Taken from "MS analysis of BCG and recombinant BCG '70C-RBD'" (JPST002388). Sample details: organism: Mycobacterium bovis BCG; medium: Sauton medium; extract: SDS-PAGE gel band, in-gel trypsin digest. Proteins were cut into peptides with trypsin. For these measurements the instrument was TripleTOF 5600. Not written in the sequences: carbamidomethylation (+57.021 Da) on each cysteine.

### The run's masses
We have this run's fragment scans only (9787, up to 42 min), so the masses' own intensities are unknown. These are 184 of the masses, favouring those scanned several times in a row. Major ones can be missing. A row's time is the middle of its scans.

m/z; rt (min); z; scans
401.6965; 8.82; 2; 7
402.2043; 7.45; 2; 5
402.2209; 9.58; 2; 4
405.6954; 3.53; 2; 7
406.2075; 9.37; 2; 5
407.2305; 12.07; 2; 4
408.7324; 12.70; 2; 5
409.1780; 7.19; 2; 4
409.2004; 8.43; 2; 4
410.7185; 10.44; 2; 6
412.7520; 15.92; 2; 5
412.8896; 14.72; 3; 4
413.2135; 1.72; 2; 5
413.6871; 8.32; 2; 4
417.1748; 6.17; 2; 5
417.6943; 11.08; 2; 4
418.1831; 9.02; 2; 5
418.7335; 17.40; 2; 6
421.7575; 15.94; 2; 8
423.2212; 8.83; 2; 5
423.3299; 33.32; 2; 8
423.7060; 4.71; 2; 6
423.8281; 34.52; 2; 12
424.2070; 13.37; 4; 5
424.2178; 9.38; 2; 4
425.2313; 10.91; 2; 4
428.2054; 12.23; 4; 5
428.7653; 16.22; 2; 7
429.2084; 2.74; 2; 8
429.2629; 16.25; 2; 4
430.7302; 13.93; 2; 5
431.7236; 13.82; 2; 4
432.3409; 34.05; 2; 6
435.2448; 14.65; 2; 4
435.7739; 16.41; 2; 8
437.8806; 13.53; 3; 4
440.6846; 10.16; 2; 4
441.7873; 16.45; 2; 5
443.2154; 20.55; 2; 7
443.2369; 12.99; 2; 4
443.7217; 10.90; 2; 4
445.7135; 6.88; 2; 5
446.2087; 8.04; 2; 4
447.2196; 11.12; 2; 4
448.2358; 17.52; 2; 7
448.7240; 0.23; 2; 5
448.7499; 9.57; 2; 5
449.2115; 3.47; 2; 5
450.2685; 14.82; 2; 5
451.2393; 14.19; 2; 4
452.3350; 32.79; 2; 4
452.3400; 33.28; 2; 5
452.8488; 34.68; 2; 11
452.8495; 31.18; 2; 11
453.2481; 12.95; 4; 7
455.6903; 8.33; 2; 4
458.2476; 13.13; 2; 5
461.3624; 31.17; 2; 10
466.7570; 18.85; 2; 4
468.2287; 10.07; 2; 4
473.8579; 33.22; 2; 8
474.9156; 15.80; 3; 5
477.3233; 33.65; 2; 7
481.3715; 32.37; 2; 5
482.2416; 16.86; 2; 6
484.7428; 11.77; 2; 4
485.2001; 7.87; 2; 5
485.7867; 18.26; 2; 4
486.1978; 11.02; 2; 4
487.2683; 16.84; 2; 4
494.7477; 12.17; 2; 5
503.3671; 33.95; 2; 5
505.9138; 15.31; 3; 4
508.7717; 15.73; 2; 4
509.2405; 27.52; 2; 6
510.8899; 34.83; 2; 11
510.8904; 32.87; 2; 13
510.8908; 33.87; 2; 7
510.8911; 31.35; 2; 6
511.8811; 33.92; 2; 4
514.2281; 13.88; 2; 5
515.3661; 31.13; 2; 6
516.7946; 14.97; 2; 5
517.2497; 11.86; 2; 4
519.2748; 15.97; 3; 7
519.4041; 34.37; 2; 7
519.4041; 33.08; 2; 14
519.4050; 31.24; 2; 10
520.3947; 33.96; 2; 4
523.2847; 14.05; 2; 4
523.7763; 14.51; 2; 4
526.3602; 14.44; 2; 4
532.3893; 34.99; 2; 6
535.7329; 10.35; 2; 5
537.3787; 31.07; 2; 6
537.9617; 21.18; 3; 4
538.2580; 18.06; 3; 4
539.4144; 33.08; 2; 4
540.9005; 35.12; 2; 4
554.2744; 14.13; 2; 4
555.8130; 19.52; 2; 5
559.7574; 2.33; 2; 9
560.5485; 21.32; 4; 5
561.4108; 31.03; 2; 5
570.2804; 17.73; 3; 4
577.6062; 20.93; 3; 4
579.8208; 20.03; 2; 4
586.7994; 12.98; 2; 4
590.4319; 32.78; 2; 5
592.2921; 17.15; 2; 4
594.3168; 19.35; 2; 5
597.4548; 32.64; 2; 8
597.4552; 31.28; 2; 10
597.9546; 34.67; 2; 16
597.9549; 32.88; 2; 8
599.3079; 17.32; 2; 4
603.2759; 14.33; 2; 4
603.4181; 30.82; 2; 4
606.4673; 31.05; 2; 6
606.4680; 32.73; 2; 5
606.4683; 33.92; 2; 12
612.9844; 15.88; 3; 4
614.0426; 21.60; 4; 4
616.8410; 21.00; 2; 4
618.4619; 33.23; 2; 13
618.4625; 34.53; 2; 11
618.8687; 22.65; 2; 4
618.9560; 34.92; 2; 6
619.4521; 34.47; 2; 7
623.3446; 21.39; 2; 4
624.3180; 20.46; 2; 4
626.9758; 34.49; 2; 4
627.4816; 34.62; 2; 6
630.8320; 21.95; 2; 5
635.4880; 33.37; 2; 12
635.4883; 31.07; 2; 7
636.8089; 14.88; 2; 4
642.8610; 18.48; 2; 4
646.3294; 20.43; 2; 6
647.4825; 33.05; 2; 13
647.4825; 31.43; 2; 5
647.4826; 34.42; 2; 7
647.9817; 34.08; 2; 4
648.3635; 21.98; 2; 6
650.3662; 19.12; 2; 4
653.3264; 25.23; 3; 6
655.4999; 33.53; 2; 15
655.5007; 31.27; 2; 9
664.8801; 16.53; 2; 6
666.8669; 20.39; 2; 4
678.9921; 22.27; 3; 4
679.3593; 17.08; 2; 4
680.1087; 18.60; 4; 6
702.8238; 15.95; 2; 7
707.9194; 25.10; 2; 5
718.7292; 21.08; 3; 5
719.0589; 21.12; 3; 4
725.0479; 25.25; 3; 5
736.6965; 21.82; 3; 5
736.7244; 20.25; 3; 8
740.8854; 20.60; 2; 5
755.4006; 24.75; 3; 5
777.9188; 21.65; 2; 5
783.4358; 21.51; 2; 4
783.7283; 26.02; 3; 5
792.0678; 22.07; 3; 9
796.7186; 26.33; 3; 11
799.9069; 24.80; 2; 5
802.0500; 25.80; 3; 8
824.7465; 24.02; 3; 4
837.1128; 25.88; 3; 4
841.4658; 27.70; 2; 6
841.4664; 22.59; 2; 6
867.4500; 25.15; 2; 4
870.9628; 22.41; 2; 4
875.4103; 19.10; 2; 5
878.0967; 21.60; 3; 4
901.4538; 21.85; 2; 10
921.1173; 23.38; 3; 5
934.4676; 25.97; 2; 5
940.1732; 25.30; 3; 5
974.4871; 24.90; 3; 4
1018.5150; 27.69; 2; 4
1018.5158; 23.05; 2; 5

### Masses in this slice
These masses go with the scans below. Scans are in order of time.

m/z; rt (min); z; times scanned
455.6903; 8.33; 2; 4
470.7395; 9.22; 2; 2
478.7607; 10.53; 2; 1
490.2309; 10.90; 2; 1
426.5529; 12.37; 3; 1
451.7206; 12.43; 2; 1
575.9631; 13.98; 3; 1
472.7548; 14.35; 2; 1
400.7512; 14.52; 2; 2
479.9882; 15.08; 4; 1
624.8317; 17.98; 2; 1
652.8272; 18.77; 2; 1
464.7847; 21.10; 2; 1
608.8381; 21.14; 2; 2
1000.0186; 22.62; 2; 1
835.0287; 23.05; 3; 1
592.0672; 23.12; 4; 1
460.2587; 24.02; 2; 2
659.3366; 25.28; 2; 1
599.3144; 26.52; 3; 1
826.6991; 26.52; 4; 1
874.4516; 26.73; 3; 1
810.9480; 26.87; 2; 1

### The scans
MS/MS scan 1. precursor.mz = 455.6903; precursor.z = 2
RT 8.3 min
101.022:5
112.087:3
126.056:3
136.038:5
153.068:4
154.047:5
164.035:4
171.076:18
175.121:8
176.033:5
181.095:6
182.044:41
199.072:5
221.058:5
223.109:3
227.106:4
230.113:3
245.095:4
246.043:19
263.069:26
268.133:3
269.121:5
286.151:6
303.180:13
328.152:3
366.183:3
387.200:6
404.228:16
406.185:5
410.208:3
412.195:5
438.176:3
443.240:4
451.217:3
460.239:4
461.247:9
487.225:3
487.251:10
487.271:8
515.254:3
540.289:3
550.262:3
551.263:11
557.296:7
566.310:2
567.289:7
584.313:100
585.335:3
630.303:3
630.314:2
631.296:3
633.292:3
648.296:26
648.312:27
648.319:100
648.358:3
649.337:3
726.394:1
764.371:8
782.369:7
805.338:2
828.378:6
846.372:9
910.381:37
Leading candidate: DM[Oxidation]PM[Oxidation]TQR
Certainty: 0.99
Peak annotations: 112.087 immonium R-NH3; 175.121 y1; 199.072 b2-CH4SO; 263.069 b2; 286.151 y2-NH3; 303.180 y2; 387.200 y3-NH3; 404.228 y3; 487.271 y4-CH4SO; 551.263 y4; 584.313 y5-CH4SO; 630.303 y5-H2O; 631.296 y5-NH3; 648.312 y5; 910.381 parent

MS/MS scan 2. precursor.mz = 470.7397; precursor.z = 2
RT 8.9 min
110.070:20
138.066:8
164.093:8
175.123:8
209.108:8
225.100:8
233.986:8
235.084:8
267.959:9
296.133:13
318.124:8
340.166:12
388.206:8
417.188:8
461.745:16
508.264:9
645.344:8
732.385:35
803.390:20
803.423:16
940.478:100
Leading candidate: HASHGYIR
Certainty: 0.99
Peak annotations: 110.070 immonium H; 175.123 y1; 209.108 b2; 296.133 b3; 461.745 parent-H2O^2+; 645.344 y5; 732.385 y6; 803.423 y7; 940.478 parent

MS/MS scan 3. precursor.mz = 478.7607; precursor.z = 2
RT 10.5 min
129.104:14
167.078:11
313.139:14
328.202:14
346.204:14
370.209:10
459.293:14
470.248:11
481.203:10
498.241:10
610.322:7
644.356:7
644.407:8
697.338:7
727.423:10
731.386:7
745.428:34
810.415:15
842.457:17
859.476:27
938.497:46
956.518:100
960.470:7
Leading candidate: PNTGQIQAK
Certainty: 0.99
Peak annotations: 129.104 y1-H2O; 313.139 b3; 328.202 y3-H2O; 346.204 y3; 370.209 int QIQ; 459.293 y4; 470.248 parent-NH3^2+; 481.203 b5-NH3; 498.241 b5; 644.356 y6; 727.423 y7-H2O; 745.428 y7; 810.415 b8; 842.457 y8-NH3; 859.476 y8; 956.518 parent

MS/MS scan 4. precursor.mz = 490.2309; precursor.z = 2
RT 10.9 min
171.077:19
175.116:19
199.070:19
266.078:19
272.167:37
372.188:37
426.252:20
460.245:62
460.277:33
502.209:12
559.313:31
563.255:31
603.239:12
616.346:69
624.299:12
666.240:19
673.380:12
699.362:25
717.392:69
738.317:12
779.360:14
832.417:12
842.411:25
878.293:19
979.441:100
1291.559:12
Leading candidate: M[Oxidation]DTGVTSPR
Certainty: 0.99
Peak annotations: 175.116 y1; 199.070 b2-CH4SO; 272.167 y2; 460.245 y4; 559.313 y5; 603.239 b6-H2O; 616.346 y6; 699.362 y7-H2O; 717.392 y7; 832.417 y8; 979.441 parent

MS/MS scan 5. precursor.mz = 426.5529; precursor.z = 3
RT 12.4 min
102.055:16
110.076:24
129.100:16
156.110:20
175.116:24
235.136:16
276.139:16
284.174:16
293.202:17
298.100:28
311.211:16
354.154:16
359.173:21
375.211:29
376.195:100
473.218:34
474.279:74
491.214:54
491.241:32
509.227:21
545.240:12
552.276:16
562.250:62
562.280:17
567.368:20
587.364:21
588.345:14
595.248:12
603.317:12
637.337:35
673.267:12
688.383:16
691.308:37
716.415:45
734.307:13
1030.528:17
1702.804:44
Leading candidate: M[Oxidation]KVVIEADGGSR
Certainty: 0.99
Peak annotations: 102.055 immonium E; 175.116 y1; 276.139 b2; 311.211 b3-CH4SO; 359.173 y4-NH3; 375.211 b3; 376.195 y4; 473.218 y5-H2O; 474.279 b4; 491.214 y5; 545.240 y6-NH3; 552.276 b11^2+; 562.250 y6; 587.364 b5; 691.308 y7; 716.415 b6

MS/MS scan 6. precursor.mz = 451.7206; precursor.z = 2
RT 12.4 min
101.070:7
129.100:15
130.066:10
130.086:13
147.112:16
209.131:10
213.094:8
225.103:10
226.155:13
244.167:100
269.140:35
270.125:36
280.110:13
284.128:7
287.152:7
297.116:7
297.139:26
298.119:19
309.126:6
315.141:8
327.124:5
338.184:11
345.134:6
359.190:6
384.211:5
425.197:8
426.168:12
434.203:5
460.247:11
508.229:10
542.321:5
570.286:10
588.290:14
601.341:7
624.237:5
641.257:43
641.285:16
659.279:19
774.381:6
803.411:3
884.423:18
Leading candidate: QWQTDPK
Certainty: 0.99
Peak annotations: 101.070 a1; 129.100 y1-H2O; 130.086 y1-NH3; 147.112 y1; 226.155 y2-H2O; 244.167 y2; 287.152 a2; 297.139 b2-H2O; 298.119 b2-NH3; 315.141 b2; 327.124 int QTD-H2O; 345.134 int QTD; 359.190 y3; 425.197 b3-H2O; 426.168 b3-NH3; 460.247 y4; 570.286 y5-H2O; 588.290 y5; 641.257 b5-H2O; 659.279 b5; 774.381 y6

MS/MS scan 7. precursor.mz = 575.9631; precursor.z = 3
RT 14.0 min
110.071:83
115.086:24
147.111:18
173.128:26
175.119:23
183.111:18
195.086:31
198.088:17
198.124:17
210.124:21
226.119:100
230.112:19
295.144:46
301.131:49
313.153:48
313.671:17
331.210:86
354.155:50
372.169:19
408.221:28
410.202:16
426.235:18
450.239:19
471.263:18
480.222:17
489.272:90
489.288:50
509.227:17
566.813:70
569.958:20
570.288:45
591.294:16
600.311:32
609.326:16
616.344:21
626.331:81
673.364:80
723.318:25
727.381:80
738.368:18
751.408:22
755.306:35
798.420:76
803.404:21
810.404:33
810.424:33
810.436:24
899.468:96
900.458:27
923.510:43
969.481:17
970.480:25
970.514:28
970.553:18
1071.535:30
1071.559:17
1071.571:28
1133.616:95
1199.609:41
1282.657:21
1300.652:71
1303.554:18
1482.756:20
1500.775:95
Leading candidate: PQSITGATATATHGTGVR
Certainty: 0.90
Peak annotations: 110.071 immonium H; 175.119 y1; 195.086 int HG; 198.124 a2; 226.119 b2; 230.112 int TGA; 295.144 b3-H2O; 313.153 b3; 313.671 y6^2+; 331.210 y3; 408.221 b4-H2O; 426.235 b4; 450.239 y9^2+; 471.263 y5-H2O; 489.272 y5; 569.958 parent-H2O^3+; 570.288 parent-NH3^3+; 591.294 y13-H2O^2+; 600.311 y13^2+; 626.331 y6; 727.381 y7; 738.368 b8-H2O; 798.420 y8; 810.404 b9-NH3; 899.468 y9; 900.458 y9 iso1; 970.514 y10; 1071.559 y11; 1199.609 y13; 1282.657 y14-H2O; 1300.652 y14; 1482.756 y16-H2O; 1500.775 y16

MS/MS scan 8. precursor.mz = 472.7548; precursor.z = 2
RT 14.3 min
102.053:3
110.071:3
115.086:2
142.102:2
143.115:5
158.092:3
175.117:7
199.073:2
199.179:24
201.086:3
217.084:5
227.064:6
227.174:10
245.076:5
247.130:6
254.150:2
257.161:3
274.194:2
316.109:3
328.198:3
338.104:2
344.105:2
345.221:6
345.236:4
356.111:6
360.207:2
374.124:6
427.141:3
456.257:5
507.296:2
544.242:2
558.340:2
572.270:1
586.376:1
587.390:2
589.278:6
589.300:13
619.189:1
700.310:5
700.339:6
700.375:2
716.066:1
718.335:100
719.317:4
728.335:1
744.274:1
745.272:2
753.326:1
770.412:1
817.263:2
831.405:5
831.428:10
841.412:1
Leading candidate: LIEDEAVR
Certainty: 0.99
Peak annotations: 102.053 immonium E; 158.092 y1-NH3; 175.117 y1; 199.179 a2; 201.086 int EA; 217.084 int ED-CO; 227.064 int ED-H2O; 227.174 b2; 245.076 int ED; 257.161 y2-NH3; 274.194 y2; 316.109 int DEA; 328.198 y3-NH3; 345.221 y3; 356.111 int EDE-H2O; 374.124 int EDE; 456.257 y4-H2O; 572.270 y5-NH3; 589.300 y5; 700.339 y6-H2O; 718.335 y6; 770.412 b7; 831.428 y7

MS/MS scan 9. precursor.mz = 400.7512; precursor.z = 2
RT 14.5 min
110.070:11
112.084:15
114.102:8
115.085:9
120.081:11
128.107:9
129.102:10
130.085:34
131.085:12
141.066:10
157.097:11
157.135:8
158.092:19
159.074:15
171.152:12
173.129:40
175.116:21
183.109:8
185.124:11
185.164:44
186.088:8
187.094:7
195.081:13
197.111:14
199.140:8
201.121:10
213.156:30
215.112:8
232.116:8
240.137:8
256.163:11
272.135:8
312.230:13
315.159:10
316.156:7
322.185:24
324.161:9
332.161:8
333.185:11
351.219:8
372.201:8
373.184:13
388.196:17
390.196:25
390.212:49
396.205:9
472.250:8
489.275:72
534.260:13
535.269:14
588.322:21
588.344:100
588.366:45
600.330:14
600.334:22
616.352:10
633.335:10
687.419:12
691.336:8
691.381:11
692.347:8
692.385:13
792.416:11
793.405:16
Leading candidate: LVVVGTGR
Certainty: 0.99
Peak annotations: 112.084 immonium R-NH3; 158.092 y1-NH3; 175.116 y1; 185.164 a2; 187.094 y4-NH3^2+; 213.156 b2; 215.112 y2-NH3; 256.163 int VVG; 312.230 b3; 316.156 y3-NH3; 333.185 y3; 372.201 y4-H2O; 373.184 y4-NH3; 390.212 y4; 472.250 y5-NH3; 489.275 y5; 588.344 y6; 687.419 y7

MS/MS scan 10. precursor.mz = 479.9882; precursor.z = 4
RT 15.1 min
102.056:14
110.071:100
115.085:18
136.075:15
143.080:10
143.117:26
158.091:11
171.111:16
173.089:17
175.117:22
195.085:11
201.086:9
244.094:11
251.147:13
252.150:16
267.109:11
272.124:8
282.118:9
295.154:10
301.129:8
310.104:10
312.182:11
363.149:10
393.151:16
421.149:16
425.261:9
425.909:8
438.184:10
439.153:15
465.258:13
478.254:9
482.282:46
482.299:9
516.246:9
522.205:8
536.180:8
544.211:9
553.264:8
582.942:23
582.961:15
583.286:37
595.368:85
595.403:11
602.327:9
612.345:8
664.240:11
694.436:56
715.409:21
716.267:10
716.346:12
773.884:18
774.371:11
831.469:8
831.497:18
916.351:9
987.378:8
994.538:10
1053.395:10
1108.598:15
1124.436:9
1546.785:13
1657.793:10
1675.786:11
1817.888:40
Leading candidate: VAAEN[Deamidated]GHENYHVLGLHR
Certainty: 0.95
Peak annotations: 102.056 immonium E; 110.071 immonium H; 115.085 int AA-CO; 136.075 immonium Y; 143.080 int AA; 143.117 a2; 158.091 y1-NH3; 171.111 b2; 173.089 int AE-CO; 175.117 y1; 195.085 int GH; 201.086 int AE; 244.094 int EN; 251.147 int LH; 267.109 int HE; 272.124 int AAE; 295.154 y2-NH3; 301.129 int YH; 312.182 y2; 425.261 y3; 439.153 int EN[Deamidated]GH; 465.258 y4-NH3; 482.282 y4; 516.246 y13^3+; 544.211 int HENY; 582.942 y15^3+; 583.286 y15^3+ iso1; 595.368 y5; 694.436 y6; 716.346 y12^2+; 773.884 y13^2+; 831.497 y7; 994.538 y8; 1108.598 y9; 1546.785 y13; 1657.793 y14-H2O; 1675.786 y14; 1817.888 y16

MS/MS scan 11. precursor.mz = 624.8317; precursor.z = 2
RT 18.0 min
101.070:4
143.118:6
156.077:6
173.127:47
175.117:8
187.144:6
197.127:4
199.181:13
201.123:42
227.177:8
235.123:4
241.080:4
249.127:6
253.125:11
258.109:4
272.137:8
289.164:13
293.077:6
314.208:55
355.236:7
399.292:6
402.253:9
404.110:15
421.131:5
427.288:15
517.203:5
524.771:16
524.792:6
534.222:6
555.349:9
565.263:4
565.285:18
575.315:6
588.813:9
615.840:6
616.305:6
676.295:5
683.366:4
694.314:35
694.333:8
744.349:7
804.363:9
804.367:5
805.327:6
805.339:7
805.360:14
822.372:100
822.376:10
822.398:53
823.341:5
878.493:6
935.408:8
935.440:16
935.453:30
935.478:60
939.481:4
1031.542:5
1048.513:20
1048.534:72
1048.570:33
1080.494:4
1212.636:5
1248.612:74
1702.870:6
Leading candidate: TVLIQEM[Dioxidation]INR
Certainty: 0.90
Peak annotations: 101.070 immonium Q; 173.127 a2; 175.117 y1; 199.181 int LI-CO; 201.123 b2; 227.177 int LI; 258.109 int QE; 272.137 y2-NH3; 289.164 y2; 293.077 int EM[Dioxidation]; 314.208 b3; 355.236 int LIQ; 399.292 a4; 402.253 y3; 421.131 int QEM[Dioxidation]; 427.288 b4; 524.771 y8^2+; 534.222 int IQEM[Dioxidation]; 555.349 b5; 565.285 y4; 615.840 parent-H2O^2+; 616.305 parent-NH3^2+; 676.295 y5-H2O; 694.314 y5; 804.367 y6-H2O; 805.360 y6-NH3; 822.376 y6; 935.453 y7; 1031.542 y8-NH3; 1048.534 y8

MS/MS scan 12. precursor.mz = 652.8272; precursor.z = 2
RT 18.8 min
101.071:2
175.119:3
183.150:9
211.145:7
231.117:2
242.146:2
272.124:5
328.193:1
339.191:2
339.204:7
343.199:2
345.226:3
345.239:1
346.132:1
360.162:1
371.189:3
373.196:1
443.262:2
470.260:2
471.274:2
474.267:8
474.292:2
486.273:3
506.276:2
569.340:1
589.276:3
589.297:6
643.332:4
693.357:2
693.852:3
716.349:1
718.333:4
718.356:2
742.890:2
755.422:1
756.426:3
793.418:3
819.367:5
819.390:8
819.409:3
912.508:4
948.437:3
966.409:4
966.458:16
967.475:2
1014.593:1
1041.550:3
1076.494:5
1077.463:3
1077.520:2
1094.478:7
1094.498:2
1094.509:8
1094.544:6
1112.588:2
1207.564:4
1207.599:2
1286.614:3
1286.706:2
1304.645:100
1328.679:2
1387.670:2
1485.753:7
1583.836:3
Leading candidate: PLQFTEDEGIR
Certainty: 0.99
Peak annotations: 101.071 immonium Q; 175.119 y1; 183.150 a2; 211.145 b2; 328.193 y3-NH3; 339.204 b3; 345.226 y3; 346.132 int TED; 474.267 y4; 486.273 b4; 589.297 y5; 718.333 y6; 819.390 y7; 948.437 y8-H2O; 966.458 y8; 967.475 y8 iso1; 1076.494 y9-H2O; 1094.509 y9; 1207.599 y10; 1304.645 parent

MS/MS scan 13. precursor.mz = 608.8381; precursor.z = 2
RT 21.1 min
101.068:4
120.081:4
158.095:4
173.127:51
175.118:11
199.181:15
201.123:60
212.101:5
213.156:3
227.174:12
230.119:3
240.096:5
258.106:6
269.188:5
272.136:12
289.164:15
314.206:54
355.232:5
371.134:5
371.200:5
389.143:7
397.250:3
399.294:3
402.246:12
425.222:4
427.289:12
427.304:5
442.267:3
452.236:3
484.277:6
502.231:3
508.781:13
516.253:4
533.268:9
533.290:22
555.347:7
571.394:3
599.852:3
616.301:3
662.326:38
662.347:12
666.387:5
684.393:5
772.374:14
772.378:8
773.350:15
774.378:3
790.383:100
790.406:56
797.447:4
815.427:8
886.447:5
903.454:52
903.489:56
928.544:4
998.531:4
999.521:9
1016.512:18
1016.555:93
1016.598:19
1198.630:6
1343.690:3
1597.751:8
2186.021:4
Relative to scan 11, this peptide measures about 31.99 Da lighter. Recurring here: that scan's b2, b3, b4, b5, y1, y2 and y3. Moved by the same mass, divided by the ion's charge: that scan's y4 to 533.290, y5 to 662.326, y6 to 790.383, y8 to 1016.555, y8^2+ to 508.781.
Leading candidate: TVLIQEMINR
Certainty: 0.99
Peak annotations: 101.068 immonium Q; 158.095 y1-NH3; 173.127 a2; 175.118 y1; 199.181 int LI-CO; 201.123 b2; 213.156 int VL; 227.174 int LI; 240.096 int QE-H2O; 258.106 int QE; 272.136 y2-NH3; 289.164 y2; 314.206 b3; 355.232 int LIQ; 371.134 int QEM-H2O; 389.143 int QEM; 399.294 a4; 402.246 y3; 427.289 b4; 452.236 y7^2+; 484.277 int LIQE; 502.231 int IQEM; 508.781 y8^2+; 516.253 y4-NH3; 533.290 y4; 555.347 b5; 599.852 parent-H2O^2+; 662.326 y5; 666.387 b6-H2O; 684.393 b6; 772.378 y6-H2O; 773.350 y6-NH3; 790.383 y6; 815.427 b7; 886.447 y7-NH3; 903.489 y7; 928.544 b8; 998.531 y8-H2O; 999.521 y8-NH3; 1016.555 y8

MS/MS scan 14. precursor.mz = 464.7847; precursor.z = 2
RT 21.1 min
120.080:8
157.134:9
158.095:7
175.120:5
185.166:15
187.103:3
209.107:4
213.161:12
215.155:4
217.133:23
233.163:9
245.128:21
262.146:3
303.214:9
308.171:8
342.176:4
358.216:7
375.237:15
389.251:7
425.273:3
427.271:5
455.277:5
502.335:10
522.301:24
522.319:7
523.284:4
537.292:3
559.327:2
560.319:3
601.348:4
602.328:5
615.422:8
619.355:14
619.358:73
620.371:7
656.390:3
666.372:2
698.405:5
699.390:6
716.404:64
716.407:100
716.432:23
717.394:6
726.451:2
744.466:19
Leading candidate: VLPPFLSR
Certainty: 0.99
Peak annotations: 120.080 immonium F; 158.095 y1-NH3; 175.120 y1; 185.166 a2; 213.161 b2; 245.128 y2-NH3; 262.146 y2; 342.176 int PPF; 358.216 y3-NH3; 375.237 y3; 389.251 b4-H2O; 522.301 y4; 601.348 y5-H2O; 602.328 y5-NH3; 619.355 y5; 698.405 y6-H2O; 699.390 y6-NH3; 716.407 y6

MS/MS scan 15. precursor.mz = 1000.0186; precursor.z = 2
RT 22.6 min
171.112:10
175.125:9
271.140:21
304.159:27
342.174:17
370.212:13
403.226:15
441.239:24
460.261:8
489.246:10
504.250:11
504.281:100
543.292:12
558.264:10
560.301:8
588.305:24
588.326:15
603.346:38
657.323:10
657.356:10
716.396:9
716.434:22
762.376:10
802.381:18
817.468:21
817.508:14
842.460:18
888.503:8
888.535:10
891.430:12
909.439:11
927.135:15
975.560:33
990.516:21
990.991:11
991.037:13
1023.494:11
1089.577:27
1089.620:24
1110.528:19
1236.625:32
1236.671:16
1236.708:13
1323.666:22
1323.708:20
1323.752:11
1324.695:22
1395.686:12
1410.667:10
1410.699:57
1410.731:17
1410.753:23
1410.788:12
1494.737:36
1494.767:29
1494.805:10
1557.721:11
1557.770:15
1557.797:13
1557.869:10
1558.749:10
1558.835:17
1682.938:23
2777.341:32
Leading candidate: VAAQAFSSFNSATLVTVER as its M+1 isotope
Certainty: 0.99
Peak annotations: 171.112 b2; 175.125 y1; 271.140 int AAQ; 304.159 y2; 342.174 int AAQA; 370.212 b4; 403.226 y3; 441.239 b5; 504.281 y4; 588.305 b6; 603.346 y5; 657.323 b7-H2O; 716.434 y6; 762.376 b8; 817.468 y7; 888.503 y8; 891.430 b9-H2O; 909.439 b9; 975.560 y9; 990.516 parent-H2O^2+; 990.991 parent-NH3^2+; 1023.494 b10; 1089.577 y10; 1110.528 b11; 1236.671 y11; 1323.708 y12; 1324.695 y12 iso1; 1395.686 b14; 1410.731 y13; 1494.767 b15; 1557.797 y14

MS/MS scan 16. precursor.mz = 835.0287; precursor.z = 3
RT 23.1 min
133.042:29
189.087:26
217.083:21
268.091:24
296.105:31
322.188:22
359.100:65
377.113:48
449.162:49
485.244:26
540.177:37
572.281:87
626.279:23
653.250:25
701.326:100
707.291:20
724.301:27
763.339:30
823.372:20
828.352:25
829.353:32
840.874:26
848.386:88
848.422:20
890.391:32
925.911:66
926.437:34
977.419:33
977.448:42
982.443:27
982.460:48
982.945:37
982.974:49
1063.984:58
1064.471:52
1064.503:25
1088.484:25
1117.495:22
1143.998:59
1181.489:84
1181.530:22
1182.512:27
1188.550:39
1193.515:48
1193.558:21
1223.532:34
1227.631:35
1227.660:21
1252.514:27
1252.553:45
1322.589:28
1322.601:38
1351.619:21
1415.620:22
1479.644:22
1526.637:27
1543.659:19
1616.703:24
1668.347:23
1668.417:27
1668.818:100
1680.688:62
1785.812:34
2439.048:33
Leading candidate: DTCYIAVHQYAGM[Oxidation]EFESYFR
Certainty: 0.99
Peak annotations: 133.042 immonium C(cam); 189.087 a2; 217.083 b2; 322.188 y2; 359.100 b3-H2O; 377.113 b3; 485.244 y3; 540.177 b4; 572.281 y4; 626.279 b10^2+; 653.250 b5; 701.326 y5; 724.301 b6; 763.339 y12-H2O^2+; 823.372 b7; 828.352 b14^2+; 829.353 parent-NH3^3+; 840.874 y13^2+; 848.386 y6; 890.391 y14^2+; 925.911 y15^2+; 977.448 y7; 982.460 y16^2+; 982.974 y16^2+ iso1; 1063.984 y17^2+; 1064.471 y17^2+ iso1; 1064.503 y17^2+ iso1; 1088.484 b9; 1117.495 y9-CH4SO; 1143.998 y18^2+; 1181.489 y9; 1188.550 y10-CH4SO; 1252.514 y10; 1322.589 b11; 1415.620 y11; 1479.644 y12-CH4SO; 1526.637 b13; 1543.659 y12; 1616.703 y13-CH4SO; 1680.688 y13

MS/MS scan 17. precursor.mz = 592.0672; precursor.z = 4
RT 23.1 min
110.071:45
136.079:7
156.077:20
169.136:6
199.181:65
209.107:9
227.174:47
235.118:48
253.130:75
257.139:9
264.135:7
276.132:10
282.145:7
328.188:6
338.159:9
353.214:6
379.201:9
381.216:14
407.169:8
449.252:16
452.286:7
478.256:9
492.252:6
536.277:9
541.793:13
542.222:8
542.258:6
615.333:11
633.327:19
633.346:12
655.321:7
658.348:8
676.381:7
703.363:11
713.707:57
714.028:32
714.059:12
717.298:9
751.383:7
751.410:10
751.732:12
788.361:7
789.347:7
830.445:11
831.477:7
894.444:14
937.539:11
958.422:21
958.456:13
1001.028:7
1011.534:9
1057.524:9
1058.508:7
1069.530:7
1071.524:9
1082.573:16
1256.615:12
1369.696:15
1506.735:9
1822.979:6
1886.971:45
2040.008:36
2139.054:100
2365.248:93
Leading candidate: LLVDM[Oxidation]AHFAGLVAAGLHPSPVPH
Certainty: 0.98
Peak annotations: 110.071 immonium H; 156.077 y1; 199.181 a2; 209.107 int AH; 227.174 b2; 235.118 y2-H2O; 253.130 y2; 264.135 int PSP-H2O; 276.132 int FAG; 282.145 int PSP; 328.188 int LVD; 381.216 int PSPV; 449.252 y4; 536.277 y5; 541.793 y11^2+; 615.333 y6-H2O; 633.327 y6; 633.346 b12-H2O^2+; 676.381 y14^2+; 713.707 y21^3+; 751.383 y22^3+; 1011.534 y10; 1071.524 b10; 1082.573 y11; 2040.008 y20; 2139.054 y21; 2365.248 parent

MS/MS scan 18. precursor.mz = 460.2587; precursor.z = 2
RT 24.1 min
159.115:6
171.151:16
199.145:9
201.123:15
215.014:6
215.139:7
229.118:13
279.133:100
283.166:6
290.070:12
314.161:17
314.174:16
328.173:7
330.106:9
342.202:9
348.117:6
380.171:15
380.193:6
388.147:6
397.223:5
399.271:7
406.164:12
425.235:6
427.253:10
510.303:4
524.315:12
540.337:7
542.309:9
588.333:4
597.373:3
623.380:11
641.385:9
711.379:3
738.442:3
Leading candidate: VVDLLTPY
Certainty: 0.99
Peak annotations: 171.151 a2; 199.145 b2; 201.123 int DL-CO; 215.139 int LT; 229.118 int DL; 279.133 y2; 314.174 b3; 342.202 int DLL; 427.253 b4; 540.337 b5; 588.333 y5-H2O; 623.380 b6-H2O; 641.385 b6; 738.442 b7

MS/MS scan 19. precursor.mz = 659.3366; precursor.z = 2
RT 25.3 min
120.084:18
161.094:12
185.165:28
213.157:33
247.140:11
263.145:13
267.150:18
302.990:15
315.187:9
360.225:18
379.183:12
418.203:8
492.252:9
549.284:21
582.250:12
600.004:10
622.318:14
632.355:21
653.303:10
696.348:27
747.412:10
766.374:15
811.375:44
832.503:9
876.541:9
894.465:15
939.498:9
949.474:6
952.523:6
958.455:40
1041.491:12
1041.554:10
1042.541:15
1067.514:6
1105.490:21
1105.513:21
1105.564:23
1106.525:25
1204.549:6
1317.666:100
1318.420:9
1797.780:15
Leading candidate: IVFFDFGIM[Oxidation]GR
Certainty: 0.99
Peak annotations: 120.084 immonium F; 185.165 a2; 213.157 b2; 247.140 int VF; 360.225 b3; 379.183 y3; 492.252 y4; 549.284 y5; 622.318 b5; 632.355 y6-CH4SO; 696.348 y6; 811.375 y7; 939.498 b8; 958.455 y8; 1105.513 y9; 1106.525 y9 iso1; 1204.549 y10; 1317.666 parent

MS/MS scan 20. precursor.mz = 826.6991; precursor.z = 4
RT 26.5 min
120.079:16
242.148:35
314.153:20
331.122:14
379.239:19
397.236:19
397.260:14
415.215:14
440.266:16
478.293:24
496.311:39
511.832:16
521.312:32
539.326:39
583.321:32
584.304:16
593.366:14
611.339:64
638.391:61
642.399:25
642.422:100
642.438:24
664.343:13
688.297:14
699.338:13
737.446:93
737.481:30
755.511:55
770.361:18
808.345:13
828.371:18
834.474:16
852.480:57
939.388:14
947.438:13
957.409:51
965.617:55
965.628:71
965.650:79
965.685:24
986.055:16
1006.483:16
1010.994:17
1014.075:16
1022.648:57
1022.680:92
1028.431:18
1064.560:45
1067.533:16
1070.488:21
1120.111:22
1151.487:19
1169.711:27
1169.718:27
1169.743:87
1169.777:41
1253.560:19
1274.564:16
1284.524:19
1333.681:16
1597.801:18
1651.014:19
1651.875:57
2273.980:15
Leading candidate: IQPTVVVDPDPDGPLM[Oxidation]SNEIFGPILPVVTVK as its M+1 isotope
Certainty: 0.90
Peak annotations: 120.079 immonium F; 242.148 b2; 331.122 int SNE; 440.266 b4; 496.311 int PTVVV; 511.832 y10^2+; 521.312 b5-H2O; 539.326 b5; 611.339 int PTVVVD; 638.391 b6; 642.422 y6; 688.297 int PLM[Oxidation]SNE; 737.446 b7; 737.481 y7-H2O; 755.511 y7; 834.474 b8-H2O; 852.480 b8; 965.650 y9; 1014.075 y19^2+; 1022.648 y10; 1064.560 b10; 1120.111 y21^2+; 1169.718 y11; 1333.681 b13; 1651.875 parent^2+

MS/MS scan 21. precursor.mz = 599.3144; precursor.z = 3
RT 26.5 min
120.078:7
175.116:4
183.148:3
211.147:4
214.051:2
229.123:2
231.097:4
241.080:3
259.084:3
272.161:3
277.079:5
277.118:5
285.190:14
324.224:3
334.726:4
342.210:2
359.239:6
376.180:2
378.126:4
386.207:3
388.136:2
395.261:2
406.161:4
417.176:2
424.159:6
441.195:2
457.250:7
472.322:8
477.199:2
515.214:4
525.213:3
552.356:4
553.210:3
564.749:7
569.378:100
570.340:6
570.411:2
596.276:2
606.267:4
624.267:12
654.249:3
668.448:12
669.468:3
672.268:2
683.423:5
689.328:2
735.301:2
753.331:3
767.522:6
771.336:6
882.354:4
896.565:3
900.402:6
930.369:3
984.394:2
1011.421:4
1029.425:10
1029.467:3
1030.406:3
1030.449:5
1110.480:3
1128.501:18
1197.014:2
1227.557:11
Leading candidate: VTM[Oxidation]EFFEEVVPLLAR
Certainty: 0.99
Peak annotations: 120.078 immonium F; 175.116 y1; 183.148 int PL-CO; 211.147 int PL; 229.123 y2-NH3; 277.118 int EF; 285.190 y5^2+; 324.224 int PLL; 334.726 y6^2+; 342.210 y3-NH3; 359.239 y3; 378.126 int TM[Oxidation]E; 395.261 int PLLA; 406.161 int FEE; 424.159 int M[Oxidation]EF; 472.322 y4; 477.199 b4; 552.356 y5-NH3; 569.378 y5; 596.276 a5; 606.267 b5-H2O; 624.267 b5; 668.448 y6; 753.331 b6-H2O; 767.522 y7; 771.336 b6; 882.354 b7-H2O; 896.565 y8; 1011.421 b8-H2O; 1029.425 b8; 1110.480 b9-H2O; 1128.501 b9; 1227.557 b10

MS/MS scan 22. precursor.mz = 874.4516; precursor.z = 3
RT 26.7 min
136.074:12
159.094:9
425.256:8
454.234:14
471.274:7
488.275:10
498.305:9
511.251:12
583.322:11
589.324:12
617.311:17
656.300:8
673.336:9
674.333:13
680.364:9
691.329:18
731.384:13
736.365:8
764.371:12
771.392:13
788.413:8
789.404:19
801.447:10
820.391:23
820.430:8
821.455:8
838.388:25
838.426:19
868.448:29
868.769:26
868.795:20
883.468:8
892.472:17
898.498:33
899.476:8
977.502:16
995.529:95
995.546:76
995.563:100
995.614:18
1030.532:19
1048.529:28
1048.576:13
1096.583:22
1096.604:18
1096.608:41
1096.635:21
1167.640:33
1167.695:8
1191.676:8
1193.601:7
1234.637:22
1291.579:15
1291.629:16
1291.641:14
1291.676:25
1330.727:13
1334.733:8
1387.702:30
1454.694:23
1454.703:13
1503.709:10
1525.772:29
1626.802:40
Leading candidate: QAGTLGYFPLWGYATPPAIELAER
Certainty: 0.99
Peak annotations: 136.074 immonium Y; 159.094 immonium W; 454.234 b5-NH3; 471.274 b5; 488.275 y4; 511.251 b6-NH3; 617.311 y5; 673.336 b7-H2O; 674.333 b7-NH3; 691.329 b7; 801.447 y7; 820.391 b8-H2O; 838.426 b8; 868.448 parent-H2O^3+; 868.769 parent-NH3^3+; 868.795 parent-H2O^3+ iso1; 883.468 y16-H2O^2+; 892.472 y16^2+; 898.498 y8; 995.546 y9; 1030.532 b10-H2O; 1048.529 b10; 1096.604 y10; 1167.640 y11; 1234.637 b11; 1291.641 b12; 1330.727 y12; 1387.702 y13; 1454.703 b13; 1525.772 b14; 1626.802 b15

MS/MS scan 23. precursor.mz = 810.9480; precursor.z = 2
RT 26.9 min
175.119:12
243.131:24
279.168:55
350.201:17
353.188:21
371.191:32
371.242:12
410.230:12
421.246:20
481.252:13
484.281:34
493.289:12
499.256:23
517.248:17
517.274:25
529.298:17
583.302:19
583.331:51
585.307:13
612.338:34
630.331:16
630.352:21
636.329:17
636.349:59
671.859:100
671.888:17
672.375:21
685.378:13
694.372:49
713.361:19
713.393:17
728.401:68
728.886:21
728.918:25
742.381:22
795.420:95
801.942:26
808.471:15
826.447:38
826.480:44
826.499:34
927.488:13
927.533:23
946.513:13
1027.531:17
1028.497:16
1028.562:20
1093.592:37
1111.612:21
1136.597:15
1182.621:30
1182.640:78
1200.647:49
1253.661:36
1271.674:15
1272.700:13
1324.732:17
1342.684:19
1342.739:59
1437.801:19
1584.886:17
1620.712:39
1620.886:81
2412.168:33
Leading candidate: LEQLQTLTTTAAALF
Certainty: 0.99
Peak annotations: 243.131 b2; 279.168 y2; 350.201 y3; 353.188 b3-H2O; 371.191 b3; 421.246 y4; 484.281 b4; 499.256 int EQLQ; 612.338 b5; 685.378 a6; 694.372 y7; 713.393 b6; 795.420 y8; 801.942 parent-H2O^2+; 808.471 b7-H2O; 826.480 b7; 927.533 b8; 1028.562 b9; 1111.612 b10-H2O; 1182.640 b11-H2O; 1200.647 b11; 1253.661 b12-H2O; 1271.674 b12; 1324.732 b13-H2O; 1342.739 b13; 1437.801 b14-H2O; 1620.886 parent

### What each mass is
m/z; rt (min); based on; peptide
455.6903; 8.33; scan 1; DM[Oxidation]PM[Oxidation]TQR
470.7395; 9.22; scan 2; HASHGYIR
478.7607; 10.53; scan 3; PNTGQIQAK
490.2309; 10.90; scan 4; M[Oxidation]DTGVTSPR
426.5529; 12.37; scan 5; M[Oxidation]KVVIEADGGSR
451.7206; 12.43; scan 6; QWQTDPK
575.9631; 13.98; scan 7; PQSITGATATATHGTGVR
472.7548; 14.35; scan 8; LIEDEAVR
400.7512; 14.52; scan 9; LVVVGTGR
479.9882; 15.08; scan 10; VAAEN[Deamidated]GHENYHVLGLHR
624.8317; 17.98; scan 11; TVLIQEM[Dioxidation]INR
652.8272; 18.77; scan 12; PLQFTEDEGIR
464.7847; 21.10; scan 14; VLPPFLSR
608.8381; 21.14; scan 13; TVLIQEMINR
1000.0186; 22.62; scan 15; VAAQAFSSFNSATLVTVER as its M+1 isotope
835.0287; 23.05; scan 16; DTCYIAVHQYAGM[Oxidation]EFESYFR
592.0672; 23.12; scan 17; LLVDM[Oxidation]AHFAGLVAAGLHPSPVPH
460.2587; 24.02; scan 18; VVDLLTPY
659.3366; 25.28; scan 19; IVFFDFGIM[Oxidation]GR
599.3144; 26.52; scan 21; VTM[Oxidation]EFFEEVVPLLAR
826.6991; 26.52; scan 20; IQPTVVVDPDPDGPLM[Oxidation]SNEIFGPILPVVTVK as its M+1 isotope
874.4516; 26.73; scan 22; QAGTLGYFPLWGYATPPAIELAER
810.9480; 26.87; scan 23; LEQLQTLTTTAAALF